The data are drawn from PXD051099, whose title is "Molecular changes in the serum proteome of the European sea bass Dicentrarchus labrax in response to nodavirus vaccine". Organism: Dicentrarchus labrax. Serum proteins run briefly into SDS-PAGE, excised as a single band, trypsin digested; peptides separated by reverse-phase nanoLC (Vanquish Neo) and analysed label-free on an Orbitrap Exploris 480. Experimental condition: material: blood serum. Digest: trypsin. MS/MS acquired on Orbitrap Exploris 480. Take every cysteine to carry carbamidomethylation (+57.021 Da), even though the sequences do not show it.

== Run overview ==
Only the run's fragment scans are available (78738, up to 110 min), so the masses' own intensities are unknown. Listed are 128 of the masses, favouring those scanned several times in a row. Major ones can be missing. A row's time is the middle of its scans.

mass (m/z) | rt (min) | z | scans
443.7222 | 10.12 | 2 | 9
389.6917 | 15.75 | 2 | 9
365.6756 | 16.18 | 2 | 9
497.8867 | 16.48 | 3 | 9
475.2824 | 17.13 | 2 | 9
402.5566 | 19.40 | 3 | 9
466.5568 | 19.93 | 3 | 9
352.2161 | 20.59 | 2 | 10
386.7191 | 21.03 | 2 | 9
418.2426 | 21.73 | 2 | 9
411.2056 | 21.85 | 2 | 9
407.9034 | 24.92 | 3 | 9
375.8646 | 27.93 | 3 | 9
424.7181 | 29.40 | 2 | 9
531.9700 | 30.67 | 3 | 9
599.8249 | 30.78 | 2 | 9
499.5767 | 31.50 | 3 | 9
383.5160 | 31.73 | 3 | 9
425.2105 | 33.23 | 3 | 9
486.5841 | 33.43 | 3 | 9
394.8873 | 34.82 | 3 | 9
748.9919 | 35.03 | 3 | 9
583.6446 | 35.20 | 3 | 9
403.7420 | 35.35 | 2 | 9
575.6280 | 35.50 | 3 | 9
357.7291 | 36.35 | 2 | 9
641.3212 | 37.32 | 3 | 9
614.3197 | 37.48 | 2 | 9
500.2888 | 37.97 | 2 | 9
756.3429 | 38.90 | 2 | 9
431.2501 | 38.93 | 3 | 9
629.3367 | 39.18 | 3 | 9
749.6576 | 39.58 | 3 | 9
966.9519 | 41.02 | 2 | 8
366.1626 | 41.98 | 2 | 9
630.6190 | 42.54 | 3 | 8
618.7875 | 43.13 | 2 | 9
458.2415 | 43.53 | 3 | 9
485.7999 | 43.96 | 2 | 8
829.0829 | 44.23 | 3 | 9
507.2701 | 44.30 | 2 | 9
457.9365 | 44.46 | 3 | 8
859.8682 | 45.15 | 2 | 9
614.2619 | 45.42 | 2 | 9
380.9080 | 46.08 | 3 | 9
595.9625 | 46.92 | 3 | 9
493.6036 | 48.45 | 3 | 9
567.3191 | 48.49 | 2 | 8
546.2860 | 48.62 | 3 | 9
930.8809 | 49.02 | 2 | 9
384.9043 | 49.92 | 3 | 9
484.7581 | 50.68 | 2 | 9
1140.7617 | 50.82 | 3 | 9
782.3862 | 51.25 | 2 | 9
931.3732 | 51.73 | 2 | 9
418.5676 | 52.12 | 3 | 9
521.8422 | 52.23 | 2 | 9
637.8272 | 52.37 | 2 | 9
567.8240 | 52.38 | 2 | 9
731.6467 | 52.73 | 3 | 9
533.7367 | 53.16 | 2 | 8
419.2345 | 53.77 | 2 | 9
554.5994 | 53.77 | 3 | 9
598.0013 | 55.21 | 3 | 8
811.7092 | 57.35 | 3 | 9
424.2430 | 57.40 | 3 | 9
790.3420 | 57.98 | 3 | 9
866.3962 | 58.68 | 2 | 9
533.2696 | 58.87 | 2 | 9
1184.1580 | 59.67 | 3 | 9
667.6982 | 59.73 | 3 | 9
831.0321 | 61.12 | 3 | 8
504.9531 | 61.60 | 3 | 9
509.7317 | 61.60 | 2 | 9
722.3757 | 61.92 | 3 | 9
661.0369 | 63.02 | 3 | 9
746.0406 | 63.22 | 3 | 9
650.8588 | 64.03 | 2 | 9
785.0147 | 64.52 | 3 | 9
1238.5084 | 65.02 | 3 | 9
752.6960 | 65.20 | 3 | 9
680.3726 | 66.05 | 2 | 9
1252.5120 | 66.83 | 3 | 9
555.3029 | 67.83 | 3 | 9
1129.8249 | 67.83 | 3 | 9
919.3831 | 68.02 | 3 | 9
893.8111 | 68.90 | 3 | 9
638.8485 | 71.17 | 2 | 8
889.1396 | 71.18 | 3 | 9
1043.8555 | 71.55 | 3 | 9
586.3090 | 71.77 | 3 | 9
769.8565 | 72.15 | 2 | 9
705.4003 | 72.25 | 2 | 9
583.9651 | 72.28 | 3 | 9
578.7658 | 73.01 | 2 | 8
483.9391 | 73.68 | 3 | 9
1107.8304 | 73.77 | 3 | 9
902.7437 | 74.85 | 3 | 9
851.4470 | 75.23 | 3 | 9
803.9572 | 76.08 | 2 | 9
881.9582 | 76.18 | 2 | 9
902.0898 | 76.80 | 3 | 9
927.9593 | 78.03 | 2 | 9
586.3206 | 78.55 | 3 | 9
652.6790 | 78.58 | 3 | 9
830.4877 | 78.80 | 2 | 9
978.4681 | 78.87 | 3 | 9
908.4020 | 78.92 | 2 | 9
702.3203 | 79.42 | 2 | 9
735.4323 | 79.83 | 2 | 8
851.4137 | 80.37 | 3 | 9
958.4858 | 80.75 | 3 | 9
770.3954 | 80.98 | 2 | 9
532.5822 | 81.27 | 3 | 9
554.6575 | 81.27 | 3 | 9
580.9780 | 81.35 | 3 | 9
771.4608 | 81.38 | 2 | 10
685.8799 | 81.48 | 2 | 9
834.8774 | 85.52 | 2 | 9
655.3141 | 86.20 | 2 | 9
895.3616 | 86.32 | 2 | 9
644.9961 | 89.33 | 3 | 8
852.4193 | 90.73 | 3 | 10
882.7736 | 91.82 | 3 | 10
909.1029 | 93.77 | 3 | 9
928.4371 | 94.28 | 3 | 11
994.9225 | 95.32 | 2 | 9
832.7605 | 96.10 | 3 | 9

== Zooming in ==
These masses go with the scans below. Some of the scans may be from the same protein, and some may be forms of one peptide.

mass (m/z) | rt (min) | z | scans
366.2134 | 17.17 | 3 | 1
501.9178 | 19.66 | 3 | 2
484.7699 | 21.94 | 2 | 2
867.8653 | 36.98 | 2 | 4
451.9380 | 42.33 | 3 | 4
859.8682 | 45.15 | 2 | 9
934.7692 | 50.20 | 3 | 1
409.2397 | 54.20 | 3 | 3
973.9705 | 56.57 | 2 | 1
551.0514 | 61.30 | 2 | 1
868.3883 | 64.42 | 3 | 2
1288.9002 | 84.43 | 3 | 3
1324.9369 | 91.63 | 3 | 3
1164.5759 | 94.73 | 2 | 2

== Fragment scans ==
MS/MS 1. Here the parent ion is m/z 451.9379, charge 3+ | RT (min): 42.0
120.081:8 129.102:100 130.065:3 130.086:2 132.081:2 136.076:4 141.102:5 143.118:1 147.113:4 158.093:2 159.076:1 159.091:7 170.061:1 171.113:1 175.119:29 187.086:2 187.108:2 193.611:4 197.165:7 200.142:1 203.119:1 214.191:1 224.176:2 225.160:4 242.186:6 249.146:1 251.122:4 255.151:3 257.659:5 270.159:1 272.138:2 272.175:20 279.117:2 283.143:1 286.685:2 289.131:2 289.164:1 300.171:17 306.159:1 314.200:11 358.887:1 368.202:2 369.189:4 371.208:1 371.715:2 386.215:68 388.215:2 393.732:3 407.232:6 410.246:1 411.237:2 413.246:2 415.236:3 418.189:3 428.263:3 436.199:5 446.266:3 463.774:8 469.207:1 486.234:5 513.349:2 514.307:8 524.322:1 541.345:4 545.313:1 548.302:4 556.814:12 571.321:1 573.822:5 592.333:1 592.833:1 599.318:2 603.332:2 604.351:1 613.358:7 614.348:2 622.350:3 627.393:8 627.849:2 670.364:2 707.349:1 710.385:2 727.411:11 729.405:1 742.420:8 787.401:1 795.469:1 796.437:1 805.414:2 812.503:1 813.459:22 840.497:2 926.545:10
Fragment ions: y3 = 386.22, y1 = 175.12, y7 = 813.46, internal-LW-CO = 272.18, internal-LW = 300.17, y9++ = 556.81, y5++ = 314.20, b6 = 727.41, y8 = 926.55, y8++ = 463.77, y4 = 514.31, y5 = 627.39, y6 = 742.42, imm W = 159.09, y10++ = 613.36, b2 = 242.19, y7++ = 407.23, internal-WIAD = 486.23, y4++ = 257.66, y9-NH3++ = 548.30, b2-NH3 = 225.16, y3++ = 193.61, b4 = 541.35, y3-NH3 = 369.19, p-NH3+++ = 446.27, b3 = 428.26, b6-NH3 = 710.39, y6++ = 371.72, b2-H2O = 224.18, b3-NH3 = 411.24, y1-NH3 = 158.09, b7 = 840.50, y3-H2O = 368.20, y2-NH3 = 272.14, y2 = 289.16, a7 = 812.50, b4-NH3 = 524.32, internal-WIA = 371.21, y4-NH3++ = 249.15, y7-NH3 = 796.44, a2 = 214.19, y10-H2O++ = 604.35
Ranking:
#1 KLWIADLKPNR (confidence 0.99)
Protein: Beta-2-glycoprotein 1 (LOC127354283, A0A8C4HII0)

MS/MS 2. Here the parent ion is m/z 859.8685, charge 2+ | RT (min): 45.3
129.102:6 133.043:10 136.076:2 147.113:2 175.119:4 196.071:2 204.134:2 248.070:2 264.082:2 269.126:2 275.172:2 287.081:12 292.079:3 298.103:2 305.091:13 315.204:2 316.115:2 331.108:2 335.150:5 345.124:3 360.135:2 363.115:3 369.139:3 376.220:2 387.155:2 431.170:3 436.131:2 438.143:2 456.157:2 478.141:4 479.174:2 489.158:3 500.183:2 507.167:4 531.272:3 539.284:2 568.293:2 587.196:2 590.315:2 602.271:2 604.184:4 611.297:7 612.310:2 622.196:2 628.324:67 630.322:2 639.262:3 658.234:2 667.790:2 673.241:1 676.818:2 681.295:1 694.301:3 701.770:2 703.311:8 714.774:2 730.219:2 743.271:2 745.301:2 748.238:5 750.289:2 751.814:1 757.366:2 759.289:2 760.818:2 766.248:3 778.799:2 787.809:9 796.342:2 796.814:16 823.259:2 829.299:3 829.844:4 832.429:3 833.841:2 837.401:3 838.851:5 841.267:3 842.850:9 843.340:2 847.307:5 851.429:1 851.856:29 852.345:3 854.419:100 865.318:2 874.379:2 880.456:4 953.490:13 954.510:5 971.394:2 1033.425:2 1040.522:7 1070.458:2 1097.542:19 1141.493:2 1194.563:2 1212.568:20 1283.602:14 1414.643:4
Fragment ions: y7 = 854.42, y5 = 628.32, y11 = 1212.57, y10 = 1097.54, y12 = 1283.60, y8 = 953.49, b3 = 305.09, b3-H2O = 287.08, imm C(cam) = 133.04, y9 = 1040.52, y5-NH3 = 611.30, b9-H2O = 847.31, y2 = 335.15, b8-H2O = 748.24, y1 = 175.12, b6-H2O = 604.18, y13 = 1414.64, internal-CMAD = 478.14, b5 = 507.17, internal-CM = 292.08, internal-CMA = 363.12, b5-H2O = 489.16, b8 = 766.25, y4 = 531.27, y6 = 757.37, b6 = 622.20, b9 = 865.32, internal-SC = 248.07, b4 = 436.13, internal-CM-CO = 264.08, a5 = 479.17, y11-H2O = 1194.56
Ranking:
#1 GSCMADGSVPEPPVCR (confidence 0.99)
Protein: Beta-2-glycoprotein 1 (LOC127354283, A0A8C4HII0)

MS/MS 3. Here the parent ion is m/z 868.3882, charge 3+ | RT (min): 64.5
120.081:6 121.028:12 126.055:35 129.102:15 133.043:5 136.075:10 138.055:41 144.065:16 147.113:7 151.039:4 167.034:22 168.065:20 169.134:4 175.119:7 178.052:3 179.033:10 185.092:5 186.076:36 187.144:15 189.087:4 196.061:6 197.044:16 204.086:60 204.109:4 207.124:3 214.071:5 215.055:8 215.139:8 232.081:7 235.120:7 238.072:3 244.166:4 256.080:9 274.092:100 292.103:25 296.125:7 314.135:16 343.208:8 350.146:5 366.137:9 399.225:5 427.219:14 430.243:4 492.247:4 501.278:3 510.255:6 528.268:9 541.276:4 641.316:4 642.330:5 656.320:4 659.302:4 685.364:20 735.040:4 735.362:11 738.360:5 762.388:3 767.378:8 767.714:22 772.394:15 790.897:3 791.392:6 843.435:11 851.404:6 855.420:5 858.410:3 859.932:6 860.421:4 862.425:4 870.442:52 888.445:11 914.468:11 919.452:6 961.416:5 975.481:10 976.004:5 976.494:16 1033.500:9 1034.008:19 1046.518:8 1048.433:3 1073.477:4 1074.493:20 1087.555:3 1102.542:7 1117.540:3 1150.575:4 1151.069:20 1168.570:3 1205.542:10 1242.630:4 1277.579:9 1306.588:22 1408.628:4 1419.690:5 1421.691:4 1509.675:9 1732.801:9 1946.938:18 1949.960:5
Fragment ions: oxonium NeuAc-H2O = 274.09, oxonium HexNAc = 204.09, oxonium HexNAc fragment = 138.06, oxonium HexNAc-H2O = 186.08, oxonium NeuAc = 292.10, y13 = 1306.59, y11 = 1074.49, y7 = 685.36, oxonium HexNAc-2H2O = 168.07, Y0 = 1946.94, oxonium HexNAc fragment = 144.07, internal-PSE = 314.14, a2 = 187.14, y8 = 772.39, internal-LPSE = 427.22, y9 = 843.44, y10 = 914.47, y12 = 1205.54, b5 = 528.27, oxonium HexHexNAc = 366.14, y17 = 1732.80, b2 = 215.14, y3 = 343.21, internal-PSE-H2O = 296.13, y1 = 175.12, b5-H2O = 510.26, b4 = 399.23, internal-PS = 185.09, y14 = 1419.69, imm C(cam) = 133.04, b8-H2O = 855.42, y4 = 430.24, y5 = 501.28
Ranking:
#1 TLPSEITMCAASPSASPAR + O-linked sugar of composition HexNAc1Hex1NeuAc1 (+656.228 Da) (site open) (confidence 0.90)
Protein: Beta-2-glycoprotein 1 (LOC127354283, A0A8C4HII0)

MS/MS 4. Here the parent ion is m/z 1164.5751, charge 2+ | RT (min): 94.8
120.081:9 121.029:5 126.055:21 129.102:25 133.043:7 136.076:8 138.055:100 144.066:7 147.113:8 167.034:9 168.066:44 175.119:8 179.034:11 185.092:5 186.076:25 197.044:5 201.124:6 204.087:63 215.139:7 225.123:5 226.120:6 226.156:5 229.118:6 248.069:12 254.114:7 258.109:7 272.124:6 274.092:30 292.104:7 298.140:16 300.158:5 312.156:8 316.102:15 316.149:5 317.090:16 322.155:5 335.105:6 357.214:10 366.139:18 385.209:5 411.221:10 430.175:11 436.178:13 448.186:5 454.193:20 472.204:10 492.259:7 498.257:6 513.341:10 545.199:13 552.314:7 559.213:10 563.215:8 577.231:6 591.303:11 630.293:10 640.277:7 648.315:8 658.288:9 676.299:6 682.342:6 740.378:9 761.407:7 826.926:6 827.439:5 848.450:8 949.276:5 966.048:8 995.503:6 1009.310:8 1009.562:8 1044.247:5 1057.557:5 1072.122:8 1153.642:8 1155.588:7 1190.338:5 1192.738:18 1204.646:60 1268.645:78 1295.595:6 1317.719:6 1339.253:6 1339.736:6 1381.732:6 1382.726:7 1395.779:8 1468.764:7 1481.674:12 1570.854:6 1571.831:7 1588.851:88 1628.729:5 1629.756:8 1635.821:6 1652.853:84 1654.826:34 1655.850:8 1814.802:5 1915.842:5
Fragment ions: y15-CH4SO = 1588.85, y15 = 1652.85, y11 = 1268.65, y11-CH4SO = 1204.65, b3-H2O = 298.14, internal-SCS-H2O = 317.09, b5-H2O = 545.20, b6-H2O = 658.29, imm F = 120.08, y6 = 740.38, y1 = 175.12, b5 = 563.22, internal-PSS-H2O = 254.11, y12 isotope = 1382.73, y4 = 492.26, y13 = 1468.76, imm C(cam) = 133.04, b6 = 676.30, internal-SCS = 335.11, a2 = 201.12, b2 = 229.12, y15-NH3 = 1635.82, y12 = 1381.73, y15++ = 826.93, internal-PSS = 272.12, y9 = 1057.56, b3 = 316.15, y2 = 322.16, internal-SIPS = 385.21, internal-SCSI = 448.19
Ranking:
#1 EVSCSIPSSIPNGFITFAVM[Oxidation]R (confidence 0.99)
Protein: Beta-2-glycoprotein 1 (LOC127354283, A0A8C4HII0)

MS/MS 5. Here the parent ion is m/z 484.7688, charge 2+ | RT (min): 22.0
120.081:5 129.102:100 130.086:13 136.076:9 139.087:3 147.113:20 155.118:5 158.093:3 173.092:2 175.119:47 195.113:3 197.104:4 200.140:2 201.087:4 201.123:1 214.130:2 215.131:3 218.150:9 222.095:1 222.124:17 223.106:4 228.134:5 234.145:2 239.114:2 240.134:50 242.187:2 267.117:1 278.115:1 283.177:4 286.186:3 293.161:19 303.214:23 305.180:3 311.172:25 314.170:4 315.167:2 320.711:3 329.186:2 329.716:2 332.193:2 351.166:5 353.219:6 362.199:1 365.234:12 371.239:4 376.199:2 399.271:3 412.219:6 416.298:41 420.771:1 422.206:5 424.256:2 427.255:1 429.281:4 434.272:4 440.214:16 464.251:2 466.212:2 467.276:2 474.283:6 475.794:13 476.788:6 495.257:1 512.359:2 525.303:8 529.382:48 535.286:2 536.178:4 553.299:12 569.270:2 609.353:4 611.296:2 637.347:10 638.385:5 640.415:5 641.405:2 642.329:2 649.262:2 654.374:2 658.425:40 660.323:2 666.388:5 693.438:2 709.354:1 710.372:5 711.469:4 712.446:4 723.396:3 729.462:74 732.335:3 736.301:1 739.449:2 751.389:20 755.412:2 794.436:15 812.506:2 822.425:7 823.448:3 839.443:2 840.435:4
Fragment ions: y1-H2O = 129.10, b6 = 751.39, y1 = 147.11, a7 = 794.44, y1-NH3 = 130.09, b5 = 637.35, imm Y = 136.08, y2 = 218.15, b7 = 822.43, b4 = 474.28, imm F = 120.08, b2-NH3 = 197.10, a5 = 609.35, a6 = 723.40, b2 = 214.13, y6 = 755.41, y3-NH3 = 315.17, y2-H2O = 200.14, y5 = 642.33, y3 = 332.19, b6++ = 376.20, y4 = 495.26, y2-NH3 = 201.12
Ranking:
#1 GRIFYNAK (confidence 0.90)
Protein: Beta-2-glycoprotein 1 (LOC127354283, A0A8C4HII0)

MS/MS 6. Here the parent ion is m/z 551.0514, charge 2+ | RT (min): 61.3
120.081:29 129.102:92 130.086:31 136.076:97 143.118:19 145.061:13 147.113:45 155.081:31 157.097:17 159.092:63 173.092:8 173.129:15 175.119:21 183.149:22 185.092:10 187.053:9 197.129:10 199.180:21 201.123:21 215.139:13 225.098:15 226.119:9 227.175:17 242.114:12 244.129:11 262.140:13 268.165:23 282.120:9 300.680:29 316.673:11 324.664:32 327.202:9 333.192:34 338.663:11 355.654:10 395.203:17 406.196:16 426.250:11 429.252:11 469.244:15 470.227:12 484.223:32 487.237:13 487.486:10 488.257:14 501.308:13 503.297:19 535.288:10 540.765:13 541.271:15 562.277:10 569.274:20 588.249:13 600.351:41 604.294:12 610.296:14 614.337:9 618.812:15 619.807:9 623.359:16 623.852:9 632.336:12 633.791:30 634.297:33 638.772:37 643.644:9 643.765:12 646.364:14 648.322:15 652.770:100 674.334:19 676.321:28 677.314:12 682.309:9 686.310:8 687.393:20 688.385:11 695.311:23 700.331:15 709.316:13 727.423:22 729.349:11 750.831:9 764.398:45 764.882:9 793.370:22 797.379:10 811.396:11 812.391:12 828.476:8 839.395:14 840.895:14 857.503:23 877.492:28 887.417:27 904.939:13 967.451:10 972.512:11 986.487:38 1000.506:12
Fragment ions: -
Ranking: none found

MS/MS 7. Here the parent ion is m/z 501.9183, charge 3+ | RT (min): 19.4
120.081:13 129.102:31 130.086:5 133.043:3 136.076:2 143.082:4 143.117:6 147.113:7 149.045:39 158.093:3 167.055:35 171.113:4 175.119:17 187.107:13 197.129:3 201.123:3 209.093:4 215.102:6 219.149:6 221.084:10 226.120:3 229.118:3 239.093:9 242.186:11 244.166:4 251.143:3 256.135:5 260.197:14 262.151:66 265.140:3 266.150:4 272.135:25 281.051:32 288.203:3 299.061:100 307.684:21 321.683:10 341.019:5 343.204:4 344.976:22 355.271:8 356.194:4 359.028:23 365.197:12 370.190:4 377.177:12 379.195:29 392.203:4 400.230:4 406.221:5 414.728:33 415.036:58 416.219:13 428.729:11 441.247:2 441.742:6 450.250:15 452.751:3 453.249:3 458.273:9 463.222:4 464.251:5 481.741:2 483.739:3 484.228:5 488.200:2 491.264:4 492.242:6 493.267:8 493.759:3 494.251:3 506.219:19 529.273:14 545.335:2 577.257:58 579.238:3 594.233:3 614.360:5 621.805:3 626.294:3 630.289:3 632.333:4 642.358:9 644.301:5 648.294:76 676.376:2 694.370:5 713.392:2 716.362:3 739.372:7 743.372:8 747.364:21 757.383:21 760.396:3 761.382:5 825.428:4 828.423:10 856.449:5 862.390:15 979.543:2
Fragment ions: -
Ranking: unassigned

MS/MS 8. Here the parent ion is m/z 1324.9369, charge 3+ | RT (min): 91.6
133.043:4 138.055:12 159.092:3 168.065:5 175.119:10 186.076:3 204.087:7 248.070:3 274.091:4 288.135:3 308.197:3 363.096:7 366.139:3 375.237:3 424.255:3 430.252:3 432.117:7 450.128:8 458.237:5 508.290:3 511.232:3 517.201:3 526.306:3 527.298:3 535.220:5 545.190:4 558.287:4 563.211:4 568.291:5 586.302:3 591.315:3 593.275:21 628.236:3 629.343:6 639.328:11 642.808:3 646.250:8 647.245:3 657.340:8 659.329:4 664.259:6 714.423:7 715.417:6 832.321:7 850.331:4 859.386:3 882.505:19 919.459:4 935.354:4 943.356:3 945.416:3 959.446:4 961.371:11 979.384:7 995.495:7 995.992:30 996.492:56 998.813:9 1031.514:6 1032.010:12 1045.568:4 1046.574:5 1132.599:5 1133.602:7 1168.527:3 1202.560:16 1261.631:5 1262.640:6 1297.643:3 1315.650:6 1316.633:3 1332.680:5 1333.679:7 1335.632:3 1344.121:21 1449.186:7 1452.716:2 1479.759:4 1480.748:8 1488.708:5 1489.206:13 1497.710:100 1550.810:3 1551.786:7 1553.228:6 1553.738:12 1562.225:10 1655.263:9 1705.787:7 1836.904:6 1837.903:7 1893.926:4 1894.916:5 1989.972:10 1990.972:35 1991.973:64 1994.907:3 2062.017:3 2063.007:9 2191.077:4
Fragment ions: y26++ = 1497.71, y23++ = 1344.12, y10++ = 593.28, y20++ = 1202.56, y26-NH3++ = 1489.21, y27-H2O++ isotope = 1553.74, b8-H2O = 961.37, y1 = 175.12, y27++ = 1562.23, y28++ = 1655.26, b6-H2O = 646.25, b4 = 450.13, b3 = 363.10, y25++ = 1449.19, b4-H2O = 432.12, b7-H2O = 832.32, b8 = 979.38, y29++ = 1705.79, b6 = 664.26, y27-H2O++ = 1553.23, y4 = 458.24, a5 = 535.22, y26-H2O++ = 1488.71, b5 = 563.21, y8 = 959.45, b7 = 850.33, a1 = 133.04, imm W = 159.09, b2 = 248.07, internal-PPI = 308.20, internal-PPIPAD = 591.32, y11++ = 642.81
Ranking:
#1 CSDSLTWEPPIPADLQCINENTFVPEGQCRPGER (confidence 0.90)
Protein: Complement component 6, duplicate 2 (LOC127370008, A0A8C4NZE6)

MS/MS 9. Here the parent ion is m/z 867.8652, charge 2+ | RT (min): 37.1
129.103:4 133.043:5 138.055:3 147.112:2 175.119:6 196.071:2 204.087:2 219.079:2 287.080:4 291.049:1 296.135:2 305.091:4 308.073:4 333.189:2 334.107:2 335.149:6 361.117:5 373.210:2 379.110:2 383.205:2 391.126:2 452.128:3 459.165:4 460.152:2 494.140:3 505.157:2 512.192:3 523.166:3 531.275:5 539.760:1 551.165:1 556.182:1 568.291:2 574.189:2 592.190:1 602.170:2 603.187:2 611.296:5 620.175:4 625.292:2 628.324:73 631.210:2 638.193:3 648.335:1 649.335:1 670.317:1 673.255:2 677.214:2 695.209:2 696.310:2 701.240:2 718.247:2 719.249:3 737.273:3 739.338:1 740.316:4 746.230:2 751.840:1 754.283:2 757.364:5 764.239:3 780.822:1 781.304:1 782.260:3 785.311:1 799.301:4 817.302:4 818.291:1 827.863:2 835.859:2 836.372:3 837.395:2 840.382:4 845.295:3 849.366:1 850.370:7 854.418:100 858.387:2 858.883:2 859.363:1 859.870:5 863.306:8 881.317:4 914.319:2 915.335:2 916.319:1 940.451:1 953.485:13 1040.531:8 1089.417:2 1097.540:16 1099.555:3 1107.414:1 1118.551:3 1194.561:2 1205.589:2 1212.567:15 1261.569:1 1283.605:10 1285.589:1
Relative to scan 2, the neutral mass is about 15.99 Da heavier. The peaks in common include scan 2's y5, y6, y7, y8, y9, y10, y11 and y12. Shifted by that mass: scan 2's b4 to 452.13, b5 to 523.17, b6 to 638.19, b9 to 881.32.
Fragment ions: y7 = 854.42, y5 = 628.32, y10 = 1097.54, y11 = 1212.57, y8 = 953.49, y12 = 1283.61, b9-H2O = 863.31, y9 = 1040.53, y1 = 175.12, y2 = 335.15, y5-NH3 = 611.30, y6 = 757.36, y4 = 531.28, imm C(cam) = 133.04, b3-H2O = 287.08, b6-H2O = 620.18, b3 = 305.09, b5-CH4SO = 459.17, internal-CM[Oxidation] = 308.07, b9 = 881.32, b6 = 638.19, internal-CM[Oxidation]AD = 494.14, b8-H2O = 764.24, b5 = 523.17, b4 = 452.13, b5-H2O = 505.16, internal-CM[Oxidation]A = 379.11, y7-NH3 = 837.40, b6-CH4SO = 574.19, internal-M[Oxidation]AD = 334.11, b8-CH4SO = 718.25, y11-H2O = 1194.56, internal-M[Oxidation]ADG = 391.13, internal-M[Oxidation]A = 219.08, b7-CH4SO = 631.21, b7 = 695.21, p-NH3++ = 859.36, b11 = 1107.41
Ranking:
#1 GSCM[Oxidation]ADGSVPEPPVCR (confidence 0.99)
Protein: Beta-2-glycoprotein 1 (LOC127354283, A0A8C4HII0)

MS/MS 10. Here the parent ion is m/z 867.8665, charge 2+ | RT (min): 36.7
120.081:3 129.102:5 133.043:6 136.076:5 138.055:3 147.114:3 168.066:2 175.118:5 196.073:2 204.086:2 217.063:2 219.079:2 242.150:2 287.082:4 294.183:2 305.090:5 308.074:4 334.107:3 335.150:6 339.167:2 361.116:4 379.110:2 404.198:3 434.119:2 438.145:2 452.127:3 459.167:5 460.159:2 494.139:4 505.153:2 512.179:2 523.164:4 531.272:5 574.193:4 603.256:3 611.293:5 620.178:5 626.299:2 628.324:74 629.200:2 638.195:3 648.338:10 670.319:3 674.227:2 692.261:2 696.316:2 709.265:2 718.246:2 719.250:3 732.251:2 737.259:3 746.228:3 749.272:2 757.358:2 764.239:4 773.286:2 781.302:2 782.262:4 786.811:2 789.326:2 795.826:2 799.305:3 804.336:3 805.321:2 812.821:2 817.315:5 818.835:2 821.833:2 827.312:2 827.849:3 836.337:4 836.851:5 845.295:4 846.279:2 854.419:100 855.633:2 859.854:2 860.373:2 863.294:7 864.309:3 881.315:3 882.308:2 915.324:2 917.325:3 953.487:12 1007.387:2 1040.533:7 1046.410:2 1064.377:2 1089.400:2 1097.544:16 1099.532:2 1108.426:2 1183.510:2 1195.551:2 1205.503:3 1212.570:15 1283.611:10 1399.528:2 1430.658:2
Same precursor as scan 9 and at about the same time. Recurring here: that scan's y5, y6, y7, y8, y9, y10, y11 and y12.
Fragment ions: y7 = 854.42, y5 = 628.32, y10 = 1097.54, y11 = 1212.57, y8 = 953.49, y12 = 1283.61, y9 = 1040.53, b9-H2O = 863.29, imm C(cam) = 133.04, y2 = 335.15, y5-NH3 = 611.29, b6-H2O = 620.18, b9-CH4SO = 817.32, b3 = 305.09, y1 = 175.12, b5-CH4SO = 459.17, y4 = 531.27, b8-H2O = 764.24, internal-CM[Oxidation]AD = 494.14, internal-CM[Oxidation] = 308.07, b3-H2O = 287.08, b5 = 523.16, b6-CH4SO = 574.19, b6 = 638.20, b4 = 452.13, b9 = 881.32, internal-M[Oxidation]AD = 334.11, b8-CH4SO = 718.25, internal-CM[Oxidation]A = 379.11, internal-PPV = 294.18, b5-H2O = 505.15, internal-M[Oxidation]A = 219.08, b4-H2O = 434.12, y6 = 757.36, b11-H2O = 1089.40, y13 = 1430.66, y11-NH3 = 1195.55
Ranking:
#1 GSCM[Oxidation]ADGSVPEPPVCR (confidence 0.99)
Protein: Beta-2-glycoprotein 1 (LOC127354283, A0A8C4HII0)

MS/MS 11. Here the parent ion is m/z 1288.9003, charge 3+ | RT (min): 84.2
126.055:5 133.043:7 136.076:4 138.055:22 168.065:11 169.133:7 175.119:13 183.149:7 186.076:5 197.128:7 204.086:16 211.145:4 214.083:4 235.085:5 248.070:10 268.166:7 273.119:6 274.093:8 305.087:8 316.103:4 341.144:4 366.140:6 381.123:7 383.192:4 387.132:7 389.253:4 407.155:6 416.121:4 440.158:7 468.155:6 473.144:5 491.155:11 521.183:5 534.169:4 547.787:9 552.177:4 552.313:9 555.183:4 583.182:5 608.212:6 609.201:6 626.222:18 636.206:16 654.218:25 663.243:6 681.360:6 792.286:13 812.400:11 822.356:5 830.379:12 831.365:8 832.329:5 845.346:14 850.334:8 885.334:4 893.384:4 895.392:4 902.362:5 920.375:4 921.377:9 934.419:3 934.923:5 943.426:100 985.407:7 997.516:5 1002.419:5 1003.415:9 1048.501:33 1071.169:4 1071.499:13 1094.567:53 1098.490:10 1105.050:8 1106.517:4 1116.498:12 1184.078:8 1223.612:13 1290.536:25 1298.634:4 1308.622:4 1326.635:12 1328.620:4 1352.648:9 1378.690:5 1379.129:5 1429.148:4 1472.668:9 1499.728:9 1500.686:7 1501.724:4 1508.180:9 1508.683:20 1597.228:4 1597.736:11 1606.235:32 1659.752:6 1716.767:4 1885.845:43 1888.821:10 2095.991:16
Fragment ions: y15++ = 943.43, y9 = 1094.57, y15 = 1885.85, y17++ = 1048.50, y28++ = 1606.24, b6 = 654.22, y26++ isotope = 1508.68, a6 = 626.22, b6-H2O = 636.21, y17 = 2095.99, y10 = 1223.61, internal-PECFEE = 792.29, y1 = 175.12, y13++ = 830.38, y6 = 812.40, y28-NH3++ = 1597.74, b5 = 491.16, internal-SC = 248.07, y33-NH3++ = 1888.82, y11 = 1352.65, y26++ = 1508.18, y25++ = 1472.67, y4 = 552.31, y9++ = 547.79, y12 = 1499.73, b9 = 921.38, y18++ = 1105.05, b8 = 850.33, y20++ = 1184.08, internal-PEC = 387.13, internal-CGY = 381.12, internal-PV-CO = 169.13, internal-PVA = 268.17, internal-LP-CO = 183.15, imm C(cam) = 133.04, internal-PV = 197.13, internal-PECFE = 663.24, y13 = 1659.75, internal-SCGY = 468.16, y5 = 681.36, b5-H2O = 473.14, y15-NH3++ = 934.92, y8 = 997.52, b8-H2O = 832.33, y3 = 389.25, imm Y = 136.08, a9 = 893.38, b4-H2O = 416.12, y24++ = 1429.15, y28-H2O++ = 1597.23, internal-LP = 211.15, y15-H2O++ = 934.42
Ranking:
#1 ADSCGYPVASTCNDGTLPIPECFEEPGKMEYTLR (confidence 0.99)
Protein: Beta-2-glycoprotein 1 (LOC127354283, A0A8C4HII0)

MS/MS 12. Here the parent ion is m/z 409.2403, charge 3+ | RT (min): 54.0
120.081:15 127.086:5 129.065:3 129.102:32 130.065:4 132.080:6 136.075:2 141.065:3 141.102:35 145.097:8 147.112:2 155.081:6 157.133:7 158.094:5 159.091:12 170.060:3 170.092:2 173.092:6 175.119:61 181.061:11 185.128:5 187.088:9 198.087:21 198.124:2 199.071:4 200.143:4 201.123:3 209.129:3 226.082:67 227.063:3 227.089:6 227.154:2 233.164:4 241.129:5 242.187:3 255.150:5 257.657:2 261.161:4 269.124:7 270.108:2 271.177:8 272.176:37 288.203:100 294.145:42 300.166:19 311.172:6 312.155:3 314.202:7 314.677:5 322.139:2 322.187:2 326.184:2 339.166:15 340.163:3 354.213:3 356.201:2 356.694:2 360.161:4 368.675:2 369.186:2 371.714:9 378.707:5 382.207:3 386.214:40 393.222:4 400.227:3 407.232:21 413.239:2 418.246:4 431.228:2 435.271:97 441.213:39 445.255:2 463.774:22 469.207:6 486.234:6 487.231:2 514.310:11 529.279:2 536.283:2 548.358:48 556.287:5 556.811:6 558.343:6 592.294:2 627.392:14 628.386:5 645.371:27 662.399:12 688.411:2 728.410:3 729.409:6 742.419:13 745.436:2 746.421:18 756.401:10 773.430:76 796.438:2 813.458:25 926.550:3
Against scan 1, this peptide measures about 128.09 Da lighter. Shared peaks include scan 1's y5++, y6, y6++, y7, y7++, y8, y8++ and y9++.
Fragment ions: y1 = 175.12, y3 = 386.21, a2 = 272.18, y7 = 813.46, y8++ = 463.77, y7++ = 407.23, y5 = 627.39, y6 = 742.42, imm W = 159.09, y4 = 514.31, y6++ = 371.71, y5++ = 314.20, internal-WIAD = 486.23, y9++ = 556.81, y1-NH3 = 158.09, y8 = 926.55, y3-NH3 = 369.19, internal-IADL = 413.24, y4++ = 257.66, y7-NH3 = 796.44
Ranking:
#1 LWIADLKPNR (confidence 0.99)
Protein: Beta-2-glycoprotein 1 (LOC127354283, A0A8C4HII0)

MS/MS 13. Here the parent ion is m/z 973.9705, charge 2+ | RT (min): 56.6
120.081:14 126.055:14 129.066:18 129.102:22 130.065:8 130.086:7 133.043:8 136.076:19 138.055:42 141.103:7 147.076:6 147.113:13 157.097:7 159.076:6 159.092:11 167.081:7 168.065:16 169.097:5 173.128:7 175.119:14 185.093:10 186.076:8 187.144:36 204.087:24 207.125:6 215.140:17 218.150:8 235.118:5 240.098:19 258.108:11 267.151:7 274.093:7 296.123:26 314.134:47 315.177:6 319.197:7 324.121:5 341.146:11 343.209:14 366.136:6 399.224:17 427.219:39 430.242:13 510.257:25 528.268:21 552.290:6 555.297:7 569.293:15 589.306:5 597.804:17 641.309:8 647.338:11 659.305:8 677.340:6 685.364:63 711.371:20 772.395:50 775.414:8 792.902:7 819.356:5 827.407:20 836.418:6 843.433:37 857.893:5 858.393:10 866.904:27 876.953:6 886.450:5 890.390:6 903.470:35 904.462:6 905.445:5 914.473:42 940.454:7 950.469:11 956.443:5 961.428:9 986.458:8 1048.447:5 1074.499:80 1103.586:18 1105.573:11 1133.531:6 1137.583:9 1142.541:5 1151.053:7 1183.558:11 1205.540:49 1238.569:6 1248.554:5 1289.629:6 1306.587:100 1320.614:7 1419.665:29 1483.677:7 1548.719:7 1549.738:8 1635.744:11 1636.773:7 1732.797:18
Fragment ions: y13 = 1306.59, y11 = 1074.50, y7 = 685.36, y8 = 772.40, y12 = 1205.54, internal-PSE = 314.13, y10 = 914.47, internal-LPSE = 427.22, y9 = 843.43, a2 = 187.14, y14 = 1419.67, y17++ = 866.90, internal-PSE-H2O = 296.12, b5-H2O = 510.26, b5 = 528.27, y17 = 1732.80, b2 = 215.14, b4 = 399.22, y3 = 343.21, y1 = 175.12, y4 = 430.24, y16 = 1635.74, internal-PS = 185.09, y17-NH3++ = 858.39, imm C(cam) = 133.04, internal-PSEITM = 659.31, y15 = 1548.72, internal-PA-CO = 141.10, internal-PS-H2O = 167.08, internal-PS-CO = 157.10, internal-AS = 159.08, y17-H2O++ = 857.89, internal-PA = 169.10
Ranking:
#1 TLPSEITMCAASPSASPAR (confidence 0.99)
Protein: Beta-2-glycoprotein 1 (LOC127354283, A0A8C4HII0)

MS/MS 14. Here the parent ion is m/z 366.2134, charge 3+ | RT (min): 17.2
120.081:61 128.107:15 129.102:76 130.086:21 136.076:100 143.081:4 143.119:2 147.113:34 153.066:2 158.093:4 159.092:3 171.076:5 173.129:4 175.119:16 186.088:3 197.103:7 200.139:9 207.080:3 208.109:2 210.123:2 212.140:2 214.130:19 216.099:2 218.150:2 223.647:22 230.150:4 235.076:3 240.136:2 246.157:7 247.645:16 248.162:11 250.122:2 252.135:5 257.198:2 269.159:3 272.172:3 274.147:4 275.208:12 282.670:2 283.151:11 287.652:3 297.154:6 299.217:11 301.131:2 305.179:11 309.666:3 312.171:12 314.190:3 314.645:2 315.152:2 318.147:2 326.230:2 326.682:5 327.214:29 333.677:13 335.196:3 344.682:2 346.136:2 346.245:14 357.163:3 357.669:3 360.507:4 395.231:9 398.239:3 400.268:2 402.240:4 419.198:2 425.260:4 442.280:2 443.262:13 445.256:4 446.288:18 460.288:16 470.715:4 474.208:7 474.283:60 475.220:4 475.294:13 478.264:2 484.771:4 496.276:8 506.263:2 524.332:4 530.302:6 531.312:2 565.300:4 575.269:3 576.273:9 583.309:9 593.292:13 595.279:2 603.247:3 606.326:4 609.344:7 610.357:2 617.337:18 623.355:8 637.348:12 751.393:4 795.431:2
Against scan 5, this peptide measures about 128.10 Da heavier. Recurring here: scan 5's b2, b4, b5, b6 and y1. Moved by the same mass: that scan's y2 to 346.25 (y3 here), y3 to 460.29 (y4 here), y4 to 623.36 (y5 here).
Fragment ions: imm Y = 136.08, y1-H2O = 129.10, imm F = 120.08, b4 = 474.28, y1 = 147.11, b3 = 327.21, y1-NH3 = 130.09, b2 = 214.13, a4 = 446.29, y4 = 460.29, y3 = 346.25, y4-NH3 = 443.26, y2 = 275.21, b5 = 637.35, a3 = 299.22, internal-AK = 200.14, y5 = 623.36, b2-NH3 = 197.10, internal-NA-CO = 158.09, b6 = 751.39, y5-NH3 = 606.33, internal-NA = 186.09, y4-H2O = 442.28, y2-H2O = 257.20
Ranking:
#1 GRIFYNAKK (confidence 0.99)
Protein: Beta-2-glycoprotein 1 (LOC127354283, A0A8C4HII0)

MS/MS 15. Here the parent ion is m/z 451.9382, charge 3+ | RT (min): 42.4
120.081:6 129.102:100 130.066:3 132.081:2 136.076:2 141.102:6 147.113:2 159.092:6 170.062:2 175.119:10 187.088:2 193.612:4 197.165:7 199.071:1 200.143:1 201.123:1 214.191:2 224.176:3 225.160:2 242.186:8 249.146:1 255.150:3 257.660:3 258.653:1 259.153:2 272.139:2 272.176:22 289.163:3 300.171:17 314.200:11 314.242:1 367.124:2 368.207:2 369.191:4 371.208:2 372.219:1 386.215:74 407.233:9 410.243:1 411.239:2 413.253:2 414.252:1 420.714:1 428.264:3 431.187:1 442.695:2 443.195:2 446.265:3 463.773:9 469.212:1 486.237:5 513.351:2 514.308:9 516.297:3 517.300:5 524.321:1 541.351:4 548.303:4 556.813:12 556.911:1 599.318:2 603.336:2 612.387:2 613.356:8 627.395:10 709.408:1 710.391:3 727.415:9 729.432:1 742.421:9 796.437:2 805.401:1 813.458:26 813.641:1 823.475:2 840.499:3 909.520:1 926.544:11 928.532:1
The same precursor as scan 1 and at about the same time. Shared peaks include scan 1's y5++, y6, y7, y7++, y8, y8++, y9++ and y10++.
Fragment ions: y3 = 386.22, y7 = 813.46, internal-LW-CO = 272.18, internal-LW = 300.17, y9++ = 556.81, y5++ = 314.20, y8 = 926.54, y1 = 175.12, y5 = 627.40, y4 = 514.31, y8++ = 463.77, b6 = 727.42, y6 = 742.42, y7++ = 407.23, b2 = 242.19, y10++ = 613.36, imm W = 159.09, internal-WIAD = 486.24, y9-NH3++ = 548.30, y3-NH3 = 369.19, y3++ = 193.61, b4 = 541.35, y4++ = 257.66, b3 = 428.26, p-NH3+++ = 446.27, b7 = 840.50, b2-H2O = 224.18, y2 = 289.16, b6-NH3 = 710.39, internal-LWI = 413.25, b3-NH3 = 411.24, y3-H2O = 368.21, b2-NH3 = 225.16, internal-WIA = 371.21, b5 = 612.39, y2-NH3 = 272.14, y7-NH3 = 796.44, b7-NH3 = 823.48, a2 = 214.19, y4-NH3++ = 249.15, b6-H2O = 709.41, b4-NH3 = 524.32, y8-NH3 = 909.52
Ranking:
#1 KLWIADLKPNR (confidence 0.99)
Protein: Beta-2-glycoprotein 1 (LOC127354283, A0A8C4HII0)

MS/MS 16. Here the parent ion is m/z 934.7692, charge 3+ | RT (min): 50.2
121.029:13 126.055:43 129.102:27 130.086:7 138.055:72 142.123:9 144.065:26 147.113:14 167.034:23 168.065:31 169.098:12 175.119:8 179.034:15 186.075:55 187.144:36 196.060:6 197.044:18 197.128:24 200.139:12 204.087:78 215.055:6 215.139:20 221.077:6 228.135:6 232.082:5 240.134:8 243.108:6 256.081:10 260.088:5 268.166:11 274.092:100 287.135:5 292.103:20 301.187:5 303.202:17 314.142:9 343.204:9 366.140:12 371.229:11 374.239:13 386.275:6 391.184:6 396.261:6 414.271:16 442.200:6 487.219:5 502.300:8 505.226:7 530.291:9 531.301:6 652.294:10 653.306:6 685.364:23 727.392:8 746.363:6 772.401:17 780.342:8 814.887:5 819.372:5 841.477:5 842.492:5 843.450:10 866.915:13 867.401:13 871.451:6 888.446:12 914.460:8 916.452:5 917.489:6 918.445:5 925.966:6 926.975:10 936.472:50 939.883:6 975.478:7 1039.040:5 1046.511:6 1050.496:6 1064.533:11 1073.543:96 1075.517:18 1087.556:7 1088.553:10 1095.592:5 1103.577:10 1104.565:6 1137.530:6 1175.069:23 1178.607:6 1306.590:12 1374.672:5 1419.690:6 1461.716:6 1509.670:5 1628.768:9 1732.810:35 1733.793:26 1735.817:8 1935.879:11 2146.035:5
Fragment ions: oxonium NeuAc-H2O = 274.09, Y0++ = 1073.54, oxonium HexNAc = 204.09, oxonium HexNAc fragment = 138.06, oxonium HexNAc-H2O = 186.08, internal-TL-CO = 187.14, y17 = 1732.81, oxonium HexNAc-2H2O = 168.07, oxonium HexNAc fragment = 144.07, internal-TL-H2O = 197.13, y7 = 685.36, Y1++ = 1175.07, oxonium NeuAc = 292.10, internal-TL = 215.14, y8 = 772.40, b4 = 414.27, y17++ = 866.92, oxonium HexHexNAc = 366.14, internal-PA = 169.10, b2 = 200.14, y13 = 1306.59, b16-NH3 = 1628.77, y3 = 343.20, b7 = 727.39, y10 = 914.46, y1 = 175.12, b4-H2O = 396.26, y14 = 1419.69, b14 = 1461.72, a4 = 386.28, b3 = 301.19, b16-NH3++ = 814.89, Y0 = 2146.04, b13 = 1374.67
Ranking:
#1 AKTLPSEITMCAASPSASPAR plus O-linked sugar of composition HexNAc1Hex1NeuAc1 (+656.228 Da), site not determined (confidence 0.90)
Protein: Beta-2-glycoprotein 1 (LOC127354283, A0A8C4HII0)

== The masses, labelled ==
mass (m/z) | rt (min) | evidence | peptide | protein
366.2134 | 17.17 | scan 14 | GRIFYNAKK | Beta-2-glycoprotein 1 (A0A8C4HII0)
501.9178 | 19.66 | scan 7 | unknown | -
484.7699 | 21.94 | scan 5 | GRIFYNAK | Beta-2-glycoprotein 1 (A0A8C4HII0)
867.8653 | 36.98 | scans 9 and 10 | GSCM[Oxidation]ADGSVPEPPVCR | Beta-2-glycoprotein 1 (A0A8C4HII0)
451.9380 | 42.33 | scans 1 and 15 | KLWIADLKPNR | Beta-2-glycoprotein 1 (A0A8C4HII0)
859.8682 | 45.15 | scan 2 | GSCMADGSVPEPPVCR | Beta-2-glycoprotein 1 (A0A8C4HII0)
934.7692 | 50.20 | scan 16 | AKTLPSEITMCAASPSASPAR with O-linked sugar of composition HexNAc1Hex1NeuAc1 (+656.228 Da); the site is not settled | Beta-2-glycoprotein 1 (A0A8C4HII0)
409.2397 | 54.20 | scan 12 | LWIADLKPNR | Beta-2-glycoprotein 1 (A0A8C4HII0)
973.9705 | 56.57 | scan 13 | TLPSEITMCAASPSASPAR | Beta-2-glycoprotein 1 (A0A8C4HII0)
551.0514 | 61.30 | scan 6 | unknown | -
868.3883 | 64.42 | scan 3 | TLPSEITMCAASPSASPAR plus O-linked sugar of composition HexNAc1Hex1NeuAc1 (+656.228 Da), site not determined | Beta-2-glycoprotein 1 (A0A8C4HII0)
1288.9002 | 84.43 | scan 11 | ADSCGYPVASTCNDGTLPIPECFEEPGKMEYTLR | Beta-2-glycoprotein 1 (A0A8C4HII0)
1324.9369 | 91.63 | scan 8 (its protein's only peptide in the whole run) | CSDSLTWEPPIPADLQCINENTFVPEGQCRPGER | Complement component 6, duplicate 2 (A0A8C4NZE6) (rests on one peptide)
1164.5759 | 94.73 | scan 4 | EVSCSIPSSIPNGFITFAVM[Oxidation]R | Beta-2-glycoprotein 1 (A0A8C4HII0)

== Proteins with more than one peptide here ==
- Scans 1, 2, 3, 4, 5, 9, 10, 11, 12, 13, 14, 15 and 16: 9 peptides of Beta-2-glycoprotein 1 (LOC127354283, A0A8C4HII0). These scans cover residues 188-224, 273-291 and 306-360 of its 362 residues.